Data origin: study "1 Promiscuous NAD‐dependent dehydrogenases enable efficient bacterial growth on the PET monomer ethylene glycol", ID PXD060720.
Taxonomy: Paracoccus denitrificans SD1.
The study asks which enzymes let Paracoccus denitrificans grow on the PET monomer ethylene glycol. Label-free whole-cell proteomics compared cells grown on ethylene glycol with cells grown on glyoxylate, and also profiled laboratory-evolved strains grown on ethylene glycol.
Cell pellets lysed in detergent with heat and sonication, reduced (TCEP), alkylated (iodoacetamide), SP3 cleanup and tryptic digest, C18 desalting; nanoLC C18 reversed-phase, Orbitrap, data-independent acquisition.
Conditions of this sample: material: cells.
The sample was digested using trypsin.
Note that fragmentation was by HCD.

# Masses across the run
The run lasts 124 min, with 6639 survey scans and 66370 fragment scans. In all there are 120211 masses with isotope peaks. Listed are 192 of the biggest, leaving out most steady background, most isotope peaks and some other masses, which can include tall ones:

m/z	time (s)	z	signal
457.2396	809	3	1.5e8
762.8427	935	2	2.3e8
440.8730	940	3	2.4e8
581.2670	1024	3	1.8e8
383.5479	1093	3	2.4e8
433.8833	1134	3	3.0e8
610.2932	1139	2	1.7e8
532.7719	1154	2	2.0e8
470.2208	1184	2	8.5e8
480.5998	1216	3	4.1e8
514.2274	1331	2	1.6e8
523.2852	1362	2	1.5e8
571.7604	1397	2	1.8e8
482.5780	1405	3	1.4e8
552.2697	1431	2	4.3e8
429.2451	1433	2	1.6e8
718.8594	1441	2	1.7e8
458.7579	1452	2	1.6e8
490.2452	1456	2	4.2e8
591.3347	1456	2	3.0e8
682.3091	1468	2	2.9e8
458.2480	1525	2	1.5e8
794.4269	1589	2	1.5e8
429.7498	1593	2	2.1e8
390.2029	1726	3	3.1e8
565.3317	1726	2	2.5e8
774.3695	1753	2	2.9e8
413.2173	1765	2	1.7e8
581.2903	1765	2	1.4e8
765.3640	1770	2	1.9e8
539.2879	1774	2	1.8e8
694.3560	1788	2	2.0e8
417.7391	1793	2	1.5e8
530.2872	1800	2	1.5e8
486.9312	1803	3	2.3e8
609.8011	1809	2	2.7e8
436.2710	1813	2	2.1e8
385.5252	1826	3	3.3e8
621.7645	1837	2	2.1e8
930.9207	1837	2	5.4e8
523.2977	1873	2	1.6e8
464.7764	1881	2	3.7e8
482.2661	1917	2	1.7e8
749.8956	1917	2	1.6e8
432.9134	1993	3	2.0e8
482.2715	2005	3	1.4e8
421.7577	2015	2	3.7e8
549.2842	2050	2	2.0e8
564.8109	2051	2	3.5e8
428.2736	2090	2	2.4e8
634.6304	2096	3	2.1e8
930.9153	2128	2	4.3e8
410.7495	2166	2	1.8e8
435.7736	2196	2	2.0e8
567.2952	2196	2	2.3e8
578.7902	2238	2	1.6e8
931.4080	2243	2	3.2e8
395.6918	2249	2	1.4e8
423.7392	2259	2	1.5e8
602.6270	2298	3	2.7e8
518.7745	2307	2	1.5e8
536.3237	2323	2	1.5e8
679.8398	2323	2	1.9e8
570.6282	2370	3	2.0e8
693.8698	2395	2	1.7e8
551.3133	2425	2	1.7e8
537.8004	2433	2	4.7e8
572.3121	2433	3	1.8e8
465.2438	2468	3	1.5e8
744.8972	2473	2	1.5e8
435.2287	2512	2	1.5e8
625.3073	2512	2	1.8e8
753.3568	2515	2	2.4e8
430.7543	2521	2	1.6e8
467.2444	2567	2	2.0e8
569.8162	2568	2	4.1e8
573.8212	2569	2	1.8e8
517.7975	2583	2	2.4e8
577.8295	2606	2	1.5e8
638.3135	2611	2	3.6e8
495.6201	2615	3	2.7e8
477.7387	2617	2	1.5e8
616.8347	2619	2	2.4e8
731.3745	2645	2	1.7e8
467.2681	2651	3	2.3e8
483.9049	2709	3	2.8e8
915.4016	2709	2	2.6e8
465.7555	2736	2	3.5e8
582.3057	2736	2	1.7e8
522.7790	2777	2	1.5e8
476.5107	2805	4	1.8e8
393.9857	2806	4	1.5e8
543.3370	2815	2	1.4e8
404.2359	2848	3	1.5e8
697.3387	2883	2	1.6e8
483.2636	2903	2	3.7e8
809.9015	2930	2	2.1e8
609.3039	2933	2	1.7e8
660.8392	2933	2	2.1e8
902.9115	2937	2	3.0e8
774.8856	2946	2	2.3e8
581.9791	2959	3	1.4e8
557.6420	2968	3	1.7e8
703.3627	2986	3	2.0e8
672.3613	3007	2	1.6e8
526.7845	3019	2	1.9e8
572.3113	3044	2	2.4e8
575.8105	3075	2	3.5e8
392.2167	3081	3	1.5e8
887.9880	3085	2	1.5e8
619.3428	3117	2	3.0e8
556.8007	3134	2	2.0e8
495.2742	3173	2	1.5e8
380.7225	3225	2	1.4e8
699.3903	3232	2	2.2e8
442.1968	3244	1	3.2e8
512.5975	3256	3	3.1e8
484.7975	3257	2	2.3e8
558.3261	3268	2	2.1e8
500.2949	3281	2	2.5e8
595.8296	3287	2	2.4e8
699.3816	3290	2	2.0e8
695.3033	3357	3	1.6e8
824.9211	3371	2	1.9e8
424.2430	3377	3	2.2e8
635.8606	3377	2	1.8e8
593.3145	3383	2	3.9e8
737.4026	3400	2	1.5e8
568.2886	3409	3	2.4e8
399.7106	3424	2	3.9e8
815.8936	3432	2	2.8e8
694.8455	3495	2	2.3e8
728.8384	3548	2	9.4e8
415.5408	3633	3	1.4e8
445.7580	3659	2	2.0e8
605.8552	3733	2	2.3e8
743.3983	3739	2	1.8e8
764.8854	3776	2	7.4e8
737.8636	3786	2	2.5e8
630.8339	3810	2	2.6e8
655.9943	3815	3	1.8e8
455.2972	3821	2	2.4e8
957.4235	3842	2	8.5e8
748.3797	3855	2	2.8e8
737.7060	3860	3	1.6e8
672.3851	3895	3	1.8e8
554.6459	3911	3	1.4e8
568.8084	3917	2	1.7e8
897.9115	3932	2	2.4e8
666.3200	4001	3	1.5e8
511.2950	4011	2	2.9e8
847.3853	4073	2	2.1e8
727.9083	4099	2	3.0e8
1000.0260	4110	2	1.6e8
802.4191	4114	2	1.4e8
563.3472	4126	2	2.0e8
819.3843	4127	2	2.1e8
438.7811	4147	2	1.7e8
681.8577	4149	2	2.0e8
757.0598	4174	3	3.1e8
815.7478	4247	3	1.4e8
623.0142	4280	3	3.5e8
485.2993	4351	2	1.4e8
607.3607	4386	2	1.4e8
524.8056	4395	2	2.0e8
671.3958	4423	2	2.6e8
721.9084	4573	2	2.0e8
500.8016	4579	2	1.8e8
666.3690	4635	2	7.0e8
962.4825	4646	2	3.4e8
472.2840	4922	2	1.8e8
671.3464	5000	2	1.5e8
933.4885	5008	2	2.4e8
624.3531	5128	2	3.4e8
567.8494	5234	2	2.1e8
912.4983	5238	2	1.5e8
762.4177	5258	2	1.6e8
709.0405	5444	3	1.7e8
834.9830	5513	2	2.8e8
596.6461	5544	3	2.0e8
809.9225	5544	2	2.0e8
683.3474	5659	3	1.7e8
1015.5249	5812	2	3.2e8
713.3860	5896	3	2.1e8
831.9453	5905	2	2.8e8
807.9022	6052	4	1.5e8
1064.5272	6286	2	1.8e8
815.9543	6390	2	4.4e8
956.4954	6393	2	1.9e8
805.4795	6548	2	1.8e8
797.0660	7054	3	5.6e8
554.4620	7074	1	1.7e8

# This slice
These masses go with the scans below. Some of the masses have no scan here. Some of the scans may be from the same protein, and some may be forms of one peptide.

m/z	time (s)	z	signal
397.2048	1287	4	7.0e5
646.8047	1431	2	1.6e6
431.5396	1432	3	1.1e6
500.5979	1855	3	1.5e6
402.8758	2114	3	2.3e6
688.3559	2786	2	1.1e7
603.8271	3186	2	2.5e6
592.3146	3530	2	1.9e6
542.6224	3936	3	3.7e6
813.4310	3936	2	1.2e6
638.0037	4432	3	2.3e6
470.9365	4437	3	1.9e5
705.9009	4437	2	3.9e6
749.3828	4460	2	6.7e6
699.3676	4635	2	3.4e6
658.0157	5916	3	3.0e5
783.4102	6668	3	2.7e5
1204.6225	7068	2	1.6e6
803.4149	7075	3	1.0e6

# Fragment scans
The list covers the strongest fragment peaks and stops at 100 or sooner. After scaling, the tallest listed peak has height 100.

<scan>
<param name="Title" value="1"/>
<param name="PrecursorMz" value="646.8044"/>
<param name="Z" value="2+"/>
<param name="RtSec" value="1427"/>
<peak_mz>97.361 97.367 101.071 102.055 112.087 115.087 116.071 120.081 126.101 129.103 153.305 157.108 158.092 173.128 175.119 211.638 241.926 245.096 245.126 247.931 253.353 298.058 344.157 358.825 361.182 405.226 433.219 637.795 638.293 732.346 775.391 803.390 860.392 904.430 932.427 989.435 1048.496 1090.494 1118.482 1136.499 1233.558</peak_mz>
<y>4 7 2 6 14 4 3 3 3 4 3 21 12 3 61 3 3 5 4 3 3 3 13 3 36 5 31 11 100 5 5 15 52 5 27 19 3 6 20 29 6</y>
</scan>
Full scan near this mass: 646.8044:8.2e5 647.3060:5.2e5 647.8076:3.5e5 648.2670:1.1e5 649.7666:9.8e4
Identified fragments: {"y1 +R": 175.119, "y3 +GE": 361.182, "y8": 860.392, "y10 +FE": 1136.499, "b3 +RFE": 433.219, "b6 +PAM": 732.346, "b7 +A": 803.390, "b8 +E": 932.427, "b9 +G": 989.435, "b10 +E": 1118.482, "y1-H2O": 157.108, "y1-NH3": 158.092, "y3-NH3": 344.157, "a3": 405.226, "a7": 775.391, "a8": 904.430, "a10": 1090.494, "parent-H2O^2": 637.795, "parent-NH3^2": 638.293, "imm. E": 102.055, "imm. R-NH3": 112.087, "imm. F": 120.081}
Rank 1: RFEPAMAEGER 0.99
Protein: Glycerol kinase (glpK, A1BAA6)

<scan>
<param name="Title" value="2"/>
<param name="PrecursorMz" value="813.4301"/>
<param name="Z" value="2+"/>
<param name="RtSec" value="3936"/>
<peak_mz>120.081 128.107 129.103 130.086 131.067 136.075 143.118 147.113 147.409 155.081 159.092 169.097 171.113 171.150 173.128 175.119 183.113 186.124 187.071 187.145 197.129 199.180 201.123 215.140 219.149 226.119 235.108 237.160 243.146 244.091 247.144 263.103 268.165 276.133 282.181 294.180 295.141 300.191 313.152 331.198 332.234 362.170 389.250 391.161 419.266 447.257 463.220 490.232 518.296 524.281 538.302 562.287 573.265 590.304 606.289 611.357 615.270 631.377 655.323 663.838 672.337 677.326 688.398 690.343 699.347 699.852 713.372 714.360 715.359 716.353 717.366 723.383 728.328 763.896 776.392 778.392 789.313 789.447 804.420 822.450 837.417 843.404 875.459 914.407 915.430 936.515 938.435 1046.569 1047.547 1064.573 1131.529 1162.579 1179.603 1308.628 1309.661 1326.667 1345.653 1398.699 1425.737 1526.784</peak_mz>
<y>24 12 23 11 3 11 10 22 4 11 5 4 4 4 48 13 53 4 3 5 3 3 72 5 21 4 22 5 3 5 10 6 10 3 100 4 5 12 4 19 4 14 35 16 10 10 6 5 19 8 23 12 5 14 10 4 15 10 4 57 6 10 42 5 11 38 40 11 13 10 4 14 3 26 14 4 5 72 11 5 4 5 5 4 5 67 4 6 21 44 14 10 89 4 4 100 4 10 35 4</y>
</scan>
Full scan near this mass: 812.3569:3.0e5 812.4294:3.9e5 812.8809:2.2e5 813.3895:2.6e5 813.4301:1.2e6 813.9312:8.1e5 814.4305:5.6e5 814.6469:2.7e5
Identified fragments: {"y1 +K": 147.113, "y4 +GGK": 389.250, "y5 +E": 518.296, "y6 +L": 631.377, "y7 +G": 688.398, "y8 +T": 789.447, "y9 +F": 936.515, "y10 +Q": 1064.573, "y11 +D": 1179.603, "y11^2": 590.304, "y12 +F": 1326.667, "y12^2": 663.838, "y13 +V": 1425.737, "y13^2": 713.372, "y14 +T": 1526.784, "y14^2": 763.896, "b2 +VT": 201.123, "b3 +V": 300.191, "b4 +F": 447.257, "b5 +D": 562.287, "b6 +Q": 690.343, "b7 +F": 837.417, "y1-H2O": 129.103, "y1-NH3": 130.086, "y10-H2O": 1046.569, "y10-NH3": 1047.547, "y10-NH3^2": 524.281, "y11-NH3": 1162.579, "y12-NH3^2": 655.323, "b2-H2O": 183.113, "b3-H2O": 282.181, "b6-H2O": 672.337, "a2": 173.128, "a4": 419.266, "parent-H2O^2": 804.420, "GL-CO internal": 143.118, "GL internal": 171.113, "GK internal": 186.124, "EG internal": 187.071, "VF-CO internal": 219.149, "FD-CO internal": 235.108, "GGK internal": 243.146, "DQ internal": 244.091, "VF internal": 247.144, "FD internal": 263.103, "QF internal": 276.133, "VFD internal": 362.170, "FDQ internal": 391.161, "TVFD internal": 463.220, "VFDQ internal": 490.232, "imm. F": 120.081}
Rank 1: VTVFDQFTGLEGGKK 0.99
Protein: Phenylalanine--tRNA ligase beta subunit (pheT, A1B4B0)

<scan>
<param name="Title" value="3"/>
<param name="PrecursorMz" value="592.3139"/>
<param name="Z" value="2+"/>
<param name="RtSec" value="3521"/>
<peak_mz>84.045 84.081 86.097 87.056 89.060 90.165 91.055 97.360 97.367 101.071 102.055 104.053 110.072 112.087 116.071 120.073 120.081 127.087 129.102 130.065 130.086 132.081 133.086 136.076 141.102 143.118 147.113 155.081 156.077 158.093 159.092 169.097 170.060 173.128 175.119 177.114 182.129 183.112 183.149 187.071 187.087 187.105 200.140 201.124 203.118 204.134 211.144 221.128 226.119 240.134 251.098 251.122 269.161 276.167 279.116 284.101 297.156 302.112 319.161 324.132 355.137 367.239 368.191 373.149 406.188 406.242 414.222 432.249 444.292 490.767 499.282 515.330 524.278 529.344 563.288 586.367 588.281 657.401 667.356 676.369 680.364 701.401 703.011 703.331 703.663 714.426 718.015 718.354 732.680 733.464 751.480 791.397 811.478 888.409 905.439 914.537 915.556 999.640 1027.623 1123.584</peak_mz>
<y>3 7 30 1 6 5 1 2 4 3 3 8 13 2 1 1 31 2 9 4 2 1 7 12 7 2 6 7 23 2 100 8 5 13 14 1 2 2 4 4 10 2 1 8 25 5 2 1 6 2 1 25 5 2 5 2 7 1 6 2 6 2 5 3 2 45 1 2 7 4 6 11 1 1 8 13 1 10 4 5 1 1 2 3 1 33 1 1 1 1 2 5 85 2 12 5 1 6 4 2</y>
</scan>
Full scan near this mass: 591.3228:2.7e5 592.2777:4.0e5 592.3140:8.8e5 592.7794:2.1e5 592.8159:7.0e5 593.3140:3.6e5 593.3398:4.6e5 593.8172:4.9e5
Identified fragments: {"y1 +R": 175.119, "y4 +GVL": 444.292, "y5 +A": 515.330, "y6 +A": 586.367, "y7 +A": 657.401, "y8 +G": 714.426, "y9 +P": 811.478, "y9^2": 406.242, "y10^2 +W": 499.282, "b2 +AD": 187.071, "b3 +W": 373.149, "y1-NH3": 158.093, "y10-NH3^2": 490.767, "b3-H2O": 355.137, "PG-CO internal": 127.087, "PG internal": 155.081, "PGA internal": 226.119, "PGAA internal": 297.156, "DW internal": 302.112, "PGAAA internal": 368.191, "imm. L/I": 86.097, "imm. R-NH3": 112.087, "imm. W": 159.092}
Rank 1: ADWPGAAAGVLR 0.99
Protein: Glycerol kinase (glpK, A1BAA6)

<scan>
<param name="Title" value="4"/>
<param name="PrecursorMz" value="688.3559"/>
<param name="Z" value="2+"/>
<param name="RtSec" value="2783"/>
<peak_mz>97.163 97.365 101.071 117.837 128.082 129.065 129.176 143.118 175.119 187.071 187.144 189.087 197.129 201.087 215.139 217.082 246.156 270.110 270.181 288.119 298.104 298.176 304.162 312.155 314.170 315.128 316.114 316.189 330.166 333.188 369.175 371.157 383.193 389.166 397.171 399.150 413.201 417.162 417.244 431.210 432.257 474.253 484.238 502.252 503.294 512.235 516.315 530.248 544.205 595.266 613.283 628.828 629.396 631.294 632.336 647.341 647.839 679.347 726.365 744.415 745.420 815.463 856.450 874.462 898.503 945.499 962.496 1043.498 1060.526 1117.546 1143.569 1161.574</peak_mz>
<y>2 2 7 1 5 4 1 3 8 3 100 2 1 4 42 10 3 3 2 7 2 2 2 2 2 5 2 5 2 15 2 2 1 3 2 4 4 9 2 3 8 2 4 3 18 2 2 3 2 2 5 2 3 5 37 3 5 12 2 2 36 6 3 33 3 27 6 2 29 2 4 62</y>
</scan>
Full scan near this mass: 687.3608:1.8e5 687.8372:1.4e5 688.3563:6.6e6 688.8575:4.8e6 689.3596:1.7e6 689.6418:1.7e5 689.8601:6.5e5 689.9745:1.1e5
Identified fragments: {"y1 +R": 175.119, "y2 +A": 246.156, "y3 +S": 333.188, "y4 +V": 432.257, "y5 +A": 503.294, "y6 +E": 632.336, "y7 +I": 745.420, "y8 +E": 874.462, "y9 +A": 945.499, "y10 +D": 1060.526, "y11 +T": 1161.574, "b2 +TL": 215.139, "b3 +T": 316.189, "b4 +D": 431.210, "b5 +A": 502.252, "b6 +E": 631.294, "y8-H2O": 856.450, "y10-NH3": 1043.498, "y11-H2O": 1143.569, "y12-H2O^2": 628.828, "b2-H2O": 197.129, "b3-H2O": 298.176, "b4-H2O": 413.201, "b5-H2O": 484.238, "b6-H2O": 613.283, "b7-H2O": 726.365, "a2": 187.144, "a5": 474.253, "parent-H2O^2": 679.347, "DA internal": 187.071, "TD-CO internal": 189.087, "AE internal": 201.087, "TD internal": 217.082, "TDA-H2O internal": 270.110, "TDA internal": 288.119, "DAE-H2O internal": 298.104, "LTD-H2O internal": 312.155, "AEI internal": 314.170, "DAE internal": 316.114, "LTD internal": 330.166, "TDAE internal": 417.162}
Rank 1: TLTDAEIEAVSAR 0.99
Protein: Phenylalanine--tRNA ligase beta subunit (pheT, A1B4B0)
Probable second peptide in the scan: QGEVM[+15.9949]ADIVLER, charge 2, m/z 688.35; its peaks: y2 304.162, b3 315.128, y3 417.244, y4 516.315, y5 629.396, y7 815.463, y8 962.496

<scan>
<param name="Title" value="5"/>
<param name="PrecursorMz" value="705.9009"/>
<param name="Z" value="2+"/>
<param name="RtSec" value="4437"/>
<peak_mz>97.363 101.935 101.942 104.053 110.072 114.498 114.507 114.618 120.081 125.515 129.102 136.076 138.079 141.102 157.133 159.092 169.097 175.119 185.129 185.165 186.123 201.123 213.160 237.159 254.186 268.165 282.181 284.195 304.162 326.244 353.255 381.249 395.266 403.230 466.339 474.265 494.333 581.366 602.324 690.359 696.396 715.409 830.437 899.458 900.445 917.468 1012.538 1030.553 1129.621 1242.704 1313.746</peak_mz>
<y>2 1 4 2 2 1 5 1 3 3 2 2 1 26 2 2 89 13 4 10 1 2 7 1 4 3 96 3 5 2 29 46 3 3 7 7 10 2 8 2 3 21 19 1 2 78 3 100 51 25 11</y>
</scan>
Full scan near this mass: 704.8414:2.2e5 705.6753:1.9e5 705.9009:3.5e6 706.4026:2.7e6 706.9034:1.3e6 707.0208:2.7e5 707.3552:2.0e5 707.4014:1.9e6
Identified fragments: {"y1 +R": 175.119, "y2 +E": 304.162, "y3 +V": 403.230, "y4 +A": 474.265, "y5 +Q": 602.324, "y6 +L": 715.409, "y7 +D": 830.437, "y8 +S": 917.468, "y9 +L": 1030.553, "y10 +V": 1129.621, "y11 +L": 1242.704, "y12 +A": 1313.746, "b2 +PA": 169.097, "b3 +L": 282.181, "b4 +V": 381.249, "b5 +L": 494.333, "b6 +S": 581.366, "b7 +D": 696.396, "y8-H2O": 899.458, "y8-NH3": 900.445, "y9-H2O": 1012.538, "a2": 141.102, "a3": 254.186, "a4": 353.255, "a5": 466.339, "AL-CO internal": 157.133, "AL internal": 185.129, "LV-CO internal": 185.165, "LS internal": 201.123, "LV internal": 213.160, "ALV internal": 284.195, "LVL internal": 326.244}
Rank 1: PALVLSDLQAVER 0.99
Protein: Phenylalanine--tRNA ligase beta subunit (pheT, A1B4B0)

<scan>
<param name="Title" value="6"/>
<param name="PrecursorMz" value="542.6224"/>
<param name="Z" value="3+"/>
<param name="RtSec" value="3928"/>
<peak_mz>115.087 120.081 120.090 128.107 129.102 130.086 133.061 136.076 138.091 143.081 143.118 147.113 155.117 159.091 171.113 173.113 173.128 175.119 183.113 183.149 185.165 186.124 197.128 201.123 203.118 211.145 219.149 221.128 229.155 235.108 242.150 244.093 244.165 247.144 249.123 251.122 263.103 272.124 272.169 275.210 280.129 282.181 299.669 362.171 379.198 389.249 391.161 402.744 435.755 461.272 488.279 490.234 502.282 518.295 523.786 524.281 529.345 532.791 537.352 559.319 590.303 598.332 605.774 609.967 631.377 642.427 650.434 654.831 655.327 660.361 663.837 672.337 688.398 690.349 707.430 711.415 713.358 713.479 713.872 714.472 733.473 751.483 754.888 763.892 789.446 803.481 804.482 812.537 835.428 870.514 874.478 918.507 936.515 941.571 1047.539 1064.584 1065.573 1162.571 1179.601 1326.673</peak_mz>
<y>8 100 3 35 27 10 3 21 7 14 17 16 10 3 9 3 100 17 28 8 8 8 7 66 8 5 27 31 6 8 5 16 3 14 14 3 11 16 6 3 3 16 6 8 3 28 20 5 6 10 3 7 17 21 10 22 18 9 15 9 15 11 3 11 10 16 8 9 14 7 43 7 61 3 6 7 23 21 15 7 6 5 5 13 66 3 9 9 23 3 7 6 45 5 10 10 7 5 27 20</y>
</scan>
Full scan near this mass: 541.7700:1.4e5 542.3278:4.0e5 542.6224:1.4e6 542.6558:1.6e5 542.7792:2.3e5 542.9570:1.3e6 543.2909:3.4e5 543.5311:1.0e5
The same neutral mass as scan 2, in a different charge state and at about the same time. Recurring here: scan 2's y8, y9, y10, y11, y11^2, y12, y12^2 and y14^2.
Identified fragments: {"y1 +K": 147.113, "y2 +K": 275.210, "y4 +GG": 389.249, "y5 +E": 518.295, "y6 +L": 631.377, "y7 +G": 688.398, "y8 +T": 789.446, "y9 +F": 936.515, "y10 +Q": 1064.584, "y10^2": 532.791, "y11 +D": 1179.601, "y11^2": 590.303, "y12 +F": 1326.673, "y12^2": 663.837, "y14^2 +TV": 763.892, "b2 +VT": 201.123, "b6": 690.349, "y1-H2O": 129.102, "y1-NH3": 130.086, "y9-H2O": 918.507, "y10-NH3": 1047.539, "y10-H2O^2": 523.786, "y10-NH3^2": 524.281, "y11-NH3": 1162.571, "y12-H2O^2": 654.831, "y12-NH3^2": 655.327, "y14-H2O^2": 754.888, "b2-H2O": 183.113, "b3-H2O": 282.181, "b6-H2O": 672.337, "a2": 173.128, "GL-CO internal": 143.118, "GL internal": 171.113, "GK internal": 186.124, "VF-CO internal": 219.149, "FT-CO internal": 221.128, "FD-CO internal": 235.108, "DQ internal": 244.093, "VF internal": 247.144, "FT internal": 249.123, "FD internal": 263.103, "VFD internal": 362.171, "FDQ internal": 391.161, "imm. F": 120.081}
Rank 1: VTVFDQFTGLEGGKK 0.99
Protein: Phenylalanine--tRNA ligase beta subunit (pheT, A1B4B0)

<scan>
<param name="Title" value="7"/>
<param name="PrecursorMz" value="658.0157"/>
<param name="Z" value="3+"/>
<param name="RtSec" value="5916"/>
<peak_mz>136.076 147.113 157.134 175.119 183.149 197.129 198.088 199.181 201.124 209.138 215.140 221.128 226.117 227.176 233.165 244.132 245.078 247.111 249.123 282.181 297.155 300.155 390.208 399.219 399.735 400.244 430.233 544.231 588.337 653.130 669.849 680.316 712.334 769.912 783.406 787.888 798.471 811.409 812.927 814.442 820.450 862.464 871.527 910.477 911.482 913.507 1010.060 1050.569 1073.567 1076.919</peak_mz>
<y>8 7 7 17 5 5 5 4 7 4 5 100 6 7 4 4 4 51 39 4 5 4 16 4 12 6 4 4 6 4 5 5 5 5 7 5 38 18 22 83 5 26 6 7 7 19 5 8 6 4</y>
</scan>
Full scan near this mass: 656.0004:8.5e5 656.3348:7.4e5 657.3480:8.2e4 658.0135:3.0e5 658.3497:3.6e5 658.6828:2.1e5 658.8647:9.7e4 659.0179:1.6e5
Identified fragments: {"y1 +R": 175.119, "y4 +SGA": 390.208, "y8": 814.442, "y9 +V": 913.507, "y10 +H": 1050.569, "y15^2": 812.927, "y16^2 +V": 862.464, "b2 +TF": 249.123, "b14-NH3^2": 783.406, "a2": 221.128, "VP internal": 197.129, "GEL internal": 300.155}
Rank 1: TFVGELFQHVPVLDSGAR 0.90
Protein: Sulfate ABC transporter, periplasmic sulfate-binding protein (Pden_4344, A1BA64)

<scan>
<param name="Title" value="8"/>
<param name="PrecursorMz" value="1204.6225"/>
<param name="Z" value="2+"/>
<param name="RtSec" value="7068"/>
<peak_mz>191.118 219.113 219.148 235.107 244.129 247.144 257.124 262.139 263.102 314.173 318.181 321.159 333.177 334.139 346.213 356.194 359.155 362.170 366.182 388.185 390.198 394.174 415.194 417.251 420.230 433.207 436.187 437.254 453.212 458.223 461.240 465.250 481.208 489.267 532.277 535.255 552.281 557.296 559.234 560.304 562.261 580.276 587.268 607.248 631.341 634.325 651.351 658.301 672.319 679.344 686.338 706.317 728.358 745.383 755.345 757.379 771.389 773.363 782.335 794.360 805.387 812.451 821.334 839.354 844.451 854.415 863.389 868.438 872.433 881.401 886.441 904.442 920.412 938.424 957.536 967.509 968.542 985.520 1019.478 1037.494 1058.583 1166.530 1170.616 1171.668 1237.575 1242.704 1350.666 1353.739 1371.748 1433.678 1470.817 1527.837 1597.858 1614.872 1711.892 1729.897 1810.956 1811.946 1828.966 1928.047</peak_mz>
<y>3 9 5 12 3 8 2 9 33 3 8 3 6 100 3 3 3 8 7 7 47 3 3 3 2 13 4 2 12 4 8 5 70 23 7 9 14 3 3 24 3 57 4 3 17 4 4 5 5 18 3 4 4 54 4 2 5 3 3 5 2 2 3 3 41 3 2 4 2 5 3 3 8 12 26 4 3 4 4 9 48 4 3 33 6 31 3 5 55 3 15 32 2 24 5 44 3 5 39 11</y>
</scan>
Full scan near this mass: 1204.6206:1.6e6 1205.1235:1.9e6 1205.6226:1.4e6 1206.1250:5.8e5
Identified fragments: {"y2 +DK": 262.139, "y3 +A": 333.177, "y4 +G": 390.198, "y5 +V": 489.267, "y6 +A": 560.304, "y7 +A": 631.341, "y8 +N": 745.383, "y9 +V": 844.451, "y10 +L": 957.536, "y11 +T": 1058.583, "y12 +L": 1171.668, "y13 +A": 1242.704, "y14 +E": 1371.748, "y15 +V": 1470.817, "y16 +G": 1527.837, "y17 +S": 1614.872, "y18 +D": 1729.897, "y19 +V": 1828.966, "y20 +V": 1928.047, "b2 +DF": 263.102, "b3 +A": 334.139, "b4 +F": 481.208, "b5 +V": 580.276, "b6 +V": 679.344, "b8 +DS": 881.401, "b9 +G": 938.424, "b10 +V": 1037.494, "b11 +E": 1166.530, "b12 +A": 1237.575, "b13 +L": 1350.666, "y2-H2O": 244.129, "y8-NH3": 728.358, "y14-H2O": 1353.739, "y18-H2O": 1711.892, "y19-H2O": 1810.956, "y19-NH3": 1811.946, "b5-H2O": 562.261, "b8-H2O": 863.389, "b9-H2O": 920.412, "b10-H2O": 1019.478, "a2": 235.107, "a4": 453.212, "a5": 552.281, "a6": 651.351, "FA-CO internal": 191.118, "FA internal": 219.113, "FV-CO internal": 219.148, "FV internal": 247.144, "NAA internal": 257.124, "VVD internal": 314.173, "AFV internal": 318.181, "FVV internal": 346.213, "VNAA internal": 356.194, "VDSG internal": 359.155, "FAF internal": 366.182, "AFVV internal": 417.251, "FVVD internal": 461.240, "FAFV internal": 465.250}
Rank 1: DFAFVVDSGVEALTLVNAAVGADK 0.99
Protein: Phenylalanine--tRNA ligase beta subunit (pheT, A1B4B0)

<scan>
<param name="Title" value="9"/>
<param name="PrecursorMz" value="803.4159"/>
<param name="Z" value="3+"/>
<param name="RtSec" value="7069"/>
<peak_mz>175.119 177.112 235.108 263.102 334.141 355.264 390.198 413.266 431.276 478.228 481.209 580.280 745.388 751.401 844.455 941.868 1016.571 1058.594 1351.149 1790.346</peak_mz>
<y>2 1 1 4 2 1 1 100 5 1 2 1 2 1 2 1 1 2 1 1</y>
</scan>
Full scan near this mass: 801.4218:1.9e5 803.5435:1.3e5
The same neutral mass as scan 8, at another charge and at about the same time. Recurring here: scan 8's b2, b3, b4, b5, y4, y8, y9 and y11.
Identified fragments: {"y4": 390.198, "y8": 745.388, "y9 +V": 844.455, "y11 +TL": 1058.594, "b2 +DF": 263.102, "b3 +A": 334.141, "b4 +F": 481.209, "b5 +V": 580.280, "a2": 235.108}
Rank 1: DFAFVVDSGVEALTLVNAAVGADK 0.90
Protein: Phenylalanine--tRNA ligase beta subunit (pheT, A1B4B0)

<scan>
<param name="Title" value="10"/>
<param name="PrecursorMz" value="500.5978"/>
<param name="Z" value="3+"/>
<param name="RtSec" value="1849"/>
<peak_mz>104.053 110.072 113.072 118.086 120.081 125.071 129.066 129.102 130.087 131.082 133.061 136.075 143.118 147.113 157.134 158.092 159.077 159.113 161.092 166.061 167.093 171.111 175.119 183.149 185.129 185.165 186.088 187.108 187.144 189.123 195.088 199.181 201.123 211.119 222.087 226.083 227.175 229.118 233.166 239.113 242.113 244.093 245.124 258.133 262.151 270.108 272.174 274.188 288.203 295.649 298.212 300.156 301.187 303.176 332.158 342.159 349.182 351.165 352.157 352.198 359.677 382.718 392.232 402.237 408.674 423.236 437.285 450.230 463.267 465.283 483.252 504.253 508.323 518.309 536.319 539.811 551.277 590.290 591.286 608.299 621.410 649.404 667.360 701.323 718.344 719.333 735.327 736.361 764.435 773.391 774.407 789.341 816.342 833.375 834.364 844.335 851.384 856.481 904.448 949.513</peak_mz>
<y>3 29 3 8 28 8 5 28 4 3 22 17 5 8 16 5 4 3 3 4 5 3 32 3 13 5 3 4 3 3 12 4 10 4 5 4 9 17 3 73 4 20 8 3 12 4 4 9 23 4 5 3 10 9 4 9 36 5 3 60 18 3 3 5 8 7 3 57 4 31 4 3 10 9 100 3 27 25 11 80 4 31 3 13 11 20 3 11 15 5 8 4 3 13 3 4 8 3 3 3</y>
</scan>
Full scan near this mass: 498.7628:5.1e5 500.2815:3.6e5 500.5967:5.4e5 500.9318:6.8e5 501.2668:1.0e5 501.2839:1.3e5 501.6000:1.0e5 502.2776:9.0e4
Identified fragments: {"y1 +R": 175.119, "y2 +S": 262.151, "y3 +S": 349.182, "y4 +T": 450.230, "y5 +T": 551.277, "y6 +G": 608.299, "y7 +Q": 736.361, "y8 +D": 851.384, "b2 +TH": 239.113, "b3 +I": 352.198, "b4 +L": 465.283, "b5 +A": 536.319, "b6 +I": 649.404, "b7 +D": 764.435, "b7^2": 382.718, "b9 +QG": 949.513, "y1-NH3": 158.092, "y2-NH3": 245.124, "y3-NH3": 332.158, "y6-H2O": 590.290, "y6-H2O^2": 295.649, "y7-H2O": 718.344, "y7-NH3": 719.333, "y7-H2O^2": 359.677, "y8-H2O": 833.375, "y8-NH3": 834.364, "b5-H2O": 518.309, "a2": 211.119, "a4": 437.285, "a5": 508.323, "a6": 621.410, "GT-CO internal": 131.082, "LA-CO internal": 157.134, "GT internal": 159.077, "LA internal": 185.129, "QG internal": 186.088, "IL-CO internal": 199.181, "ID-CO internal": 201.123, "IL internal": 227.175, "ID internal": 229.118, "DQ internal": 244.093, "ILA internal": 298.212, "AID internal": 300.156, "imm. H": 110.072}
Rank 1: THILAIDQGTTSSR 0.99
Protein: Glycerol kinase (glpK, A1BAA6)

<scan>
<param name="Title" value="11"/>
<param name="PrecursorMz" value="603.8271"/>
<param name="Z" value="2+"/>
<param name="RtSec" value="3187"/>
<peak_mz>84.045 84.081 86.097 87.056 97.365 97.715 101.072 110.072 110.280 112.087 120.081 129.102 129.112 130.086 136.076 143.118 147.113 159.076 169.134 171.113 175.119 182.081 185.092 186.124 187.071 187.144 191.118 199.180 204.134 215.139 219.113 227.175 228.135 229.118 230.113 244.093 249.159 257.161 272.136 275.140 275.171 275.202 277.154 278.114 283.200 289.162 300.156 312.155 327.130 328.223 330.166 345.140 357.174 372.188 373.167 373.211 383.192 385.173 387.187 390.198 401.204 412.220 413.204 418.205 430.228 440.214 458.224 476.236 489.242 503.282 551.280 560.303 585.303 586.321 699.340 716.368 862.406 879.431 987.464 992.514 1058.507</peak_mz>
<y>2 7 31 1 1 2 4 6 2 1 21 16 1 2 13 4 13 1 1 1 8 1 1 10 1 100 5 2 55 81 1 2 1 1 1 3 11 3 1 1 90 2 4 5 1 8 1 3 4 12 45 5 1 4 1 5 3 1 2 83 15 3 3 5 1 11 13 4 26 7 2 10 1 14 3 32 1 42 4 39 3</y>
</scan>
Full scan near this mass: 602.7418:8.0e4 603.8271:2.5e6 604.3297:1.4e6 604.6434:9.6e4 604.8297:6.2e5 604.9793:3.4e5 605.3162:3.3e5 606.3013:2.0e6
Identified fragments: {"y1 +R": 175.119, "y2 +N": 289.162, "y3 +E": 418.205, "y4 +A": 489.242, "y6 +NI": 716.368, "y7 +Y": 879.431, "y8 +L": 992.514, "b2 +TL": 215.139, "b3 +L": 328.223, "y2-NH3": 272.136, "y5-NH3": 585.303, "y6-NH3": 699.340, "y7-NH3": 862.406, "a2": 187.144, "LL-CO internal": 199.180, "LL internal": 227.175, "NI internal": 228.135, "EN internal": 244.093, "LY-CO internal": 249.159, "LY internal": 277.154, "YN internal": 278.114, "imm. E-H2O": 84.045, "imm. L/I": 86.097, "imm. N": 87.056, "imm. R-NH3": 112.087, "imm. R": 129.112, "imm. Y": 136.076}
Rank 1: TLLYNIAENR 0.99
Protein: Glycerol kinase (glpK, A1BAA6)

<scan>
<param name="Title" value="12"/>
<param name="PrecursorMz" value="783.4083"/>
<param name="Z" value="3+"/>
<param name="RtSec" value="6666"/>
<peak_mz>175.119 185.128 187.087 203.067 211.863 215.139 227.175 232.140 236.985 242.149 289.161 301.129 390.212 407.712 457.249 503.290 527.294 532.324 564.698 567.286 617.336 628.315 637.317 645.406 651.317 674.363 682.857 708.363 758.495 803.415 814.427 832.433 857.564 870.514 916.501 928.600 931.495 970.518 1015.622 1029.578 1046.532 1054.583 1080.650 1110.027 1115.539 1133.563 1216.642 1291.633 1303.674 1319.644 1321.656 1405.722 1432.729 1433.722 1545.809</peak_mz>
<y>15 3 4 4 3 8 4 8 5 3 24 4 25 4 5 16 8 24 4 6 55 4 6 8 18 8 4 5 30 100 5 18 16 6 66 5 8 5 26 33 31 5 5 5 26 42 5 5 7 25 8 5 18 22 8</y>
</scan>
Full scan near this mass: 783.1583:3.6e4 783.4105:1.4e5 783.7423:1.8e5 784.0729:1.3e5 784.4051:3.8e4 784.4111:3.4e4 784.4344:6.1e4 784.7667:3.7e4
Identified fragments: {"y1 +R": 175.119, "y2 +G": 232.140, "y3 +G": 289.161, "y4 +T": 390.212, "y5 +L": 503.290, "y6 +N": 617.336, "y7 +W": 803.415, "y8 +I": 916.501, "y9 +L": 1029.578, "b5": 527.294, "b6 +F": 674.363, "b8 +GT": 832.433, "b9 +V": 931.495, "b10 +D": 1046.532, "b11 +S": 1133.563, "b11^2": 567.286, "b12 +W": 1319.644, "b13 +L": 1432.729, "b14 +I": 1545.809, "b8-H2O": 814.427, "b8-H2O^2": 407.712, "b9-H2O^2": 457.249, "b11-H2O": 1115.539, "b12-H2O^2": 651.317, "b13-NH3^2": 708.363, "LA internal": 185.128, "DS internal": 203.067, "LT internal": 215.139, "LI internal": 227.175, "WN internal": 301.129, "b13 M+1": 1433.722}
Rank 1: RGELAFGTVDSWLIWNLTGGR 0.99
Protein: Glycerol kinase (glpK, A1BAA6)
Probable second peptide in the scan: LEGADLDHGLSQVSAVILPFIR, charge 3, m/z 784.10; its peaks: y4 532.324, y5 645.406, y6 758.495, y7 857.564, y8 928.600

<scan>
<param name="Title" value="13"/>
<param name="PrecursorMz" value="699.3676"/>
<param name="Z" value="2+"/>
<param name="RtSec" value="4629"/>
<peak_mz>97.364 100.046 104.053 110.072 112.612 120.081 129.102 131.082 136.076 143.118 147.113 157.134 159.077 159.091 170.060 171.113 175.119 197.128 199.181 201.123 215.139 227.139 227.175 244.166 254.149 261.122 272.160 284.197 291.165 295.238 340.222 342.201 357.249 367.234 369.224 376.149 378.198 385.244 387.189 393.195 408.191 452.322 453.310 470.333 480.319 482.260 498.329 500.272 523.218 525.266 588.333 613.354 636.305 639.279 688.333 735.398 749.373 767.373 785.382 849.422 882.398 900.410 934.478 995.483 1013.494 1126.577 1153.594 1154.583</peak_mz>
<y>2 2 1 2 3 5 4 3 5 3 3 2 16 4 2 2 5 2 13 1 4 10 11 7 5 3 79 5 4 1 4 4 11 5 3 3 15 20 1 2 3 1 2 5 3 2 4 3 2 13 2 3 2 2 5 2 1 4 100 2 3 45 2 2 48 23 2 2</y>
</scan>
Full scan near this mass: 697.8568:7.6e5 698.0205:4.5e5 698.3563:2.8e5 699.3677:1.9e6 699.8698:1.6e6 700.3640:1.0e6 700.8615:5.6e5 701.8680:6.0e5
Identified fragments: {"y1 +K": 147.113, "y3 +GS": 291.165, "y4 +S": 378.198, "y5 +F": 525.266, "y6 +Y": 688.333, "y7 +P": 785.382, "y7^2": 393.195, "y8 +D": 900.410, "y9 +L": 1013.494, "y10 +L": 1126.577, "b2 +TG": 159.077, "b3 +L": 272.160, "b4 +L": 385.244, "b5 +L": 498.329, "b6 +D": 613.354, "y1-H2O": 129.102, "y7-H2O": 767.373, "y8-H2O": 882.398, "y9-H2O": 995.483, "b3-H2O": 254.149, "b4-H2O": 367.234, "b5-H2O": 480.319, "a2": 131.082, "a3": 244.166, "a4": 357.249, "a5": 470.333, "GL-CO internal": 143.118, "GL internal": 171.113, "LL-CO internal": 199.181, "LL internal": 227.175, "PY internal": 261.122, "GLL internal": 284.197, "LLD internal": 342.201, "DPY internal": 376.149, "PYF internal": 408.191, "DPYF internal": 523.218, "PYFSGS internal": 639.279, "imm. F": 120.081, "imm. Y": 136.076}
Rank 1: TGLLLDPYFSGSK 0.99
Protein: Glycerol kinase (glpK, A1BAA6)

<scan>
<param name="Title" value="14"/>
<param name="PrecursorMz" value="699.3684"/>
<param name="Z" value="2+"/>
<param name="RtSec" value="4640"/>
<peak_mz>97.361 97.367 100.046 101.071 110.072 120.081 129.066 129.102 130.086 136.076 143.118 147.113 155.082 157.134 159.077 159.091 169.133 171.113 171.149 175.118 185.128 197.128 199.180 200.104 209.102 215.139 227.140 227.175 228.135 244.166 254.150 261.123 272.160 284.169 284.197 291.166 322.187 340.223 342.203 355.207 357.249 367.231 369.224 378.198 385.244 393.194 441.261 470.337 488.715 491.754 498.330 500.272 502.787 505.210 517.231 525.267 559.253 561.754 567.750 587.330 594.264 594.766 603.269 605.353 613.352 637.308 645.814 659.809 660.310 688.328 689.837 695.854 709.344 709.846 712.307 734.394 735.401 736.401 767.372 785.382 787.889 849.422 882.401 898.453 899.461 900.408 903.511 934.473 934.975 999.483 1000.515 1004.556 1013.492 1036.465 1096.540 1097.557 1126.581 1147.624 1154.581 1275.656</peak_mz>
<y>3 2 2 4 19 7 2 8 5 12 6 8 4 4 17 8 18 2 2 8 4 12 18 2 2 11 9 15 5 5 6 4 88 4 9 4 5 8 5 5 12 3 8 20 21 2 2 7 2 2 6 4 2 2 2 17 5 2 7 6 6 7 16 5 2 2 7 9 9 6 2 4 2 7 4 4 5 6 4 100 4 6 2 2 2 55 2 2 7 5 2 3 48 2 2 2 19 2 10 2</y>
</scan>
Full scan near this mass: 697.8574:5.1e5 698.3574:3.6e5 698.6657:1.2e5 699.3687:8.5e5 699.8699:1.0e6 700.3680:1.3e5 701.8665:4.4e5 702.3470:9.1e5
The same precursor as scan 13 and at about the same time. Shared peaks include scan 13's y4, y5, y6, y7, y7^2, y8, y9 and y10.
Identified fragments: {"y1 +K": 147.113, "y3 +GS": 291.166, "y4 +S": 378.198, "y5 +F": 525.267, "y6 +Y": 688.328, "y7 +P": 785.382, "y7^2": 393.194, "y8 +D": 900.408, "y9 +L": 1013.492, "y10 +L": 1126.581, "b2 +TG": 159.077, "b3 +L": 272.160, "b4 +L": 385.244, "b5 +L": 498.330, "b6 +D": 613.352, "y1-H2O": 129.102, "y1-NH3": 130.086, "y7-H2O": 767.372, "y8-H2O": 882.401, "b3-H2O": 254.150, "b4-H2O": 367.231, "a3": 244.166, "a4": 357.249, "a5": 470.337, "GL-CO internal": 143.118, "GL internal": 171.113, "LL-CO internal": 199.180, "LL internal": 227.175, "PY internal": 261.123, "GLL internal": 284.197, "LLD internal": 342.203, "imm. F": 120.081, "imm. Y": 136.076}
Rank 1: TGLLLDPYFSGSK 0.99
Protein: Glycerol kinase (glpK, A1BAA6)

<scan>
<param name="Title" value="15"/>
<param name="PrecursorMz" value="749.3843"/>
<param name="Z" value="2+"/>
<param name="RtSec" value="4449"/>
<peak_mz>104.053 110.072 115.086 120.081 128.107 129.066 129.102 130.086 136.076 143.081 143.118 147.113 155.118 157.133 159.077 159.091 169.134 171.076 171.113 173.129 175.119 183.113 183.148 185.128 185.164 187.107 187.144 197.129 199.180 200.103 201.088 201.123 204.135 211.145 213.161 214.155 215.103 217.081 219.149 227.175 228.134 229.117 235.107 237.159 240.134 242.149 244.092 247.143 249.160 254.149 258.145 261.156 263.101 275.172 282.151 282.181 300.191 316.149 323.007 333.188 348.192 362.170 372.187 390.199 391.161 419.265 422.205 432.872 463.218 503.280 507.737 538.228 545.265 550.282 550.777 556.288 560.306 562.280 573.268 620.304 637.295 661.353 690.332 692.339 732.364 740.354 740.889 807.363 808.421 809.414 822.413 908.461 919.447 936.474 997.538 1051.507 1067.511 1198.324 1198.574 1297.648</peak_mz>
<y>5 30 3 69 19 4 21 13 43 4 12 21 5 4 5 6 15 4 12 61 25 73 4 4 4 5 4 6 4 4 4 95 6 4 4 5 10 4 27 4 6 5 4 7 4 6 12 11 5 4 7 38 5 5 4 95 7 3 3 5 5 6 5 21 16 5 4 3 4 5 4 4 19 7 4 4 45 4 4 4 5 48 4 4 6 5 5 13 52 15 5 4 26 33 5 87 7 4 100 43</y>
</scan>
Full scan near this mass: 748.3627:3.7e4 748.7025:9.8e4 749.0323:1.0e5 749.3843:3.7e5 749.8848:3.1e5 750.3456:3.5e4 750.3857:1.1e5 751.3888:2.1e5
Relative to scan 6, the neutral mass is about 128.09 Da lighter. Recurring here: scan 6's b2 and y1. Shifted by that mass: scan 6's y4 to 261.156 (y3 here), y5 to 390.199 (y4 here), y6 to 503.280 (y5 here), y7 to 560.306 (y6 here), y8 to 661.353 (y7 here).
Identified fragments: {"y1 +K": 147.113, "y2 +G": 204.135, "y3 +G": 261.156, "y4 +E": 390.199, "y5 +L": 503.280, "y6 +G": 560.306, "y7 +T": 661.353, "y8 +F": 808.421, "y9 +Q": 936.474, "y10 +D": 1051.507, "y11 +F": 1198.574, "y12 +V": 1297.648, "b2 +VT": 201.123, "b3 +V": 300.191, "b5 +FD": 562.280, "y1-H2O": 129.102, "y1-NH3": 130.086, "y2-NH3": 187.107, "y4-H2O": 372.187, "y9-NH3": 919.447, "b2-H2O": 183.113, "b3-H2O": 282.181, "a2": 173.129, "GL-CO internal": 143.118, "TG internal": 159.077, "GL internal": 171.113, "VF-CO internal": 219.149, "FD-CO internal": 235.107, "DQ internal": 244.092, "VF internal": 247.143, "FD internal": 263.101, "TVF internal": 348.192, "VFD internal": 362.170, "FDQ internal": 391.161, "TVFD internal": 463.218, "FDQF internal": 538.228, "imm. F": 120.081}
Rank 1: VTVFDQFTGLEGGK 0.99
Protein: Phenylalanine--tRNA ligase beta subunit (pheT, A1B4B0)

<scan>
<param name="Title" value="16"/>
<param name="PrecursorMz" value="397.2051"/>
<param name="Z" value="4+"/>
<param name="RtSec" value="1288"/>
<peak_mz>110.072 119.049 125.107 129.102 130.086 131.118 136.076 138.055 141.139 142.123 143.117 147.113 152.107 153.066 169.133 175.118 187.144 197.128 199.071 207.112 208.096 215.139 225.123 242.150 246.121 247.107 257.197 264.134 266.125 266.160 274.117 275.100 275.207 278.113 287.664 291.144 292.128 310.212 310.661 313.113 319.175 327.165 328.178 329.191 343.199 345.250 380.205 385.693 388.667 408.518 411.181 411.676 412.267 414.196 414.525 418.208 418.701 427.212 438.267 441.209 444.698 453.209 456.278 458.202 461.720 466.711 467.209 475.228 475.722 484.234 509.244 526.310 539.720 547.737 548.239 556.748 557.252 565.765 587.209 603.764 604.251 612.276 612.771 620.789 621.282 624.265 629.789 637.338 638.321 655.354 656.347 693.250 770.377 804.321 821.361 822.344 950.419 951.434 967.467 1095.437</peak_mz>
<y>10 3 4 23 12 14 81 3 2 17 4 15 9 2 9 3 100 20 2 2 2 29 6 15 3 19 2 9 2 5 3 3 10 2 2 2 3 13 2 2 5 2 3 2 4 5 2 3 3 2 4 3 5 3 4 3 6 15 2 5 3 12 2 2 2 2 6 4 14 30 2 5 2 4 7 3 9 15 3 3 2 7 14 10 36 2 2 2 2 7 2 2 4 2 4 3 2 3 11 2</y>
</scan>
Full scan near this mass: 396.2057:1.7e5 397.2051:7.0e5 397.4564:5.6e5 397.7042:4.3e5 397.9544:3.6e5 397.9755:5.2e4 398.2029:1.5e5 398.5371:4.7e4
Identified fragments: nothing assigned
Rank 1: not identified

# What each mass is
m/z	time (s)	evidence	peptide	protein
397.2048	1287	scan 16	unknown	-
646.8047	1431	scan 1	RFEPAMAEGER	glpK
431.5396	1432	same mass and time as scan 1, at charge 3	RFEPAMAEGER	glpK
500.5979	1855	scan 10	THILAIDQGTTSSR	glpK
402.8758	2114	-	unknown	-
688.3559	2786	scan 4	TLTDAEIEAVSAR	pheT
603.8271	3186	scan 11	TLLYNIAENR	glpK
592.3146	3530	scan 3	ADWPGAAAGVLR	glpK
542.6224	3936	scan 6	VTVFDQFTGLEGGKK	pheT
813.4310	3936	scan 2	VTVFDQFTGLEGGKK	pheT
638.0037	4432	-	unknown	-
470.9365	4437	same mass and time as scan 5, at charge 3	PALVLSDLQAVER	pheT
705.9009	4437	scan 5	PALVLSDLQAVER	pheT
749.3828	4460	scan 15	VTVFDQFTGLEGGK	pheT
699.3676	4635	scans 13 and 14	TGLLLDPYFSGSK	glpK
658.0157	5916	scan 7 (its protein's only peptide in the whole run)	TFVGELFQHVPVLDSGAR	Sulfate ABC transporter, periplasmic sulfate-binding protein (A1BA64) (rests on one peptide)
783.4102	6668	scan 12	RGELAFGTVDSWLIWNLTGGR	glpK
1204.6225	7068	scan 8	DFAFVVDSGVEALTLVNAAVGADK	pheT
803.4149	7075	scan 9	DFAFVVDSGVEALTLVNAAVGADK	pheT

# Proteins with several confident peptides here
- Scans 1, 3, 10, 11, 12, 13 and 14: 6 peptides of Glycerol kinase (glpK, A1BAA6). These scans cover residues 2-15, 126-138, 155-175, 187-196, 394-405 and 467-477 of its 496 residues.
- Scans 2, 4, 5, 6, 8, 9 and 15: 5 peptides of Phenylalanine--tRNA ligase beta subunit (pheT, A1B4B0). These scans cover residues 698-734, 740-754 and 768-780 of its 795 residues.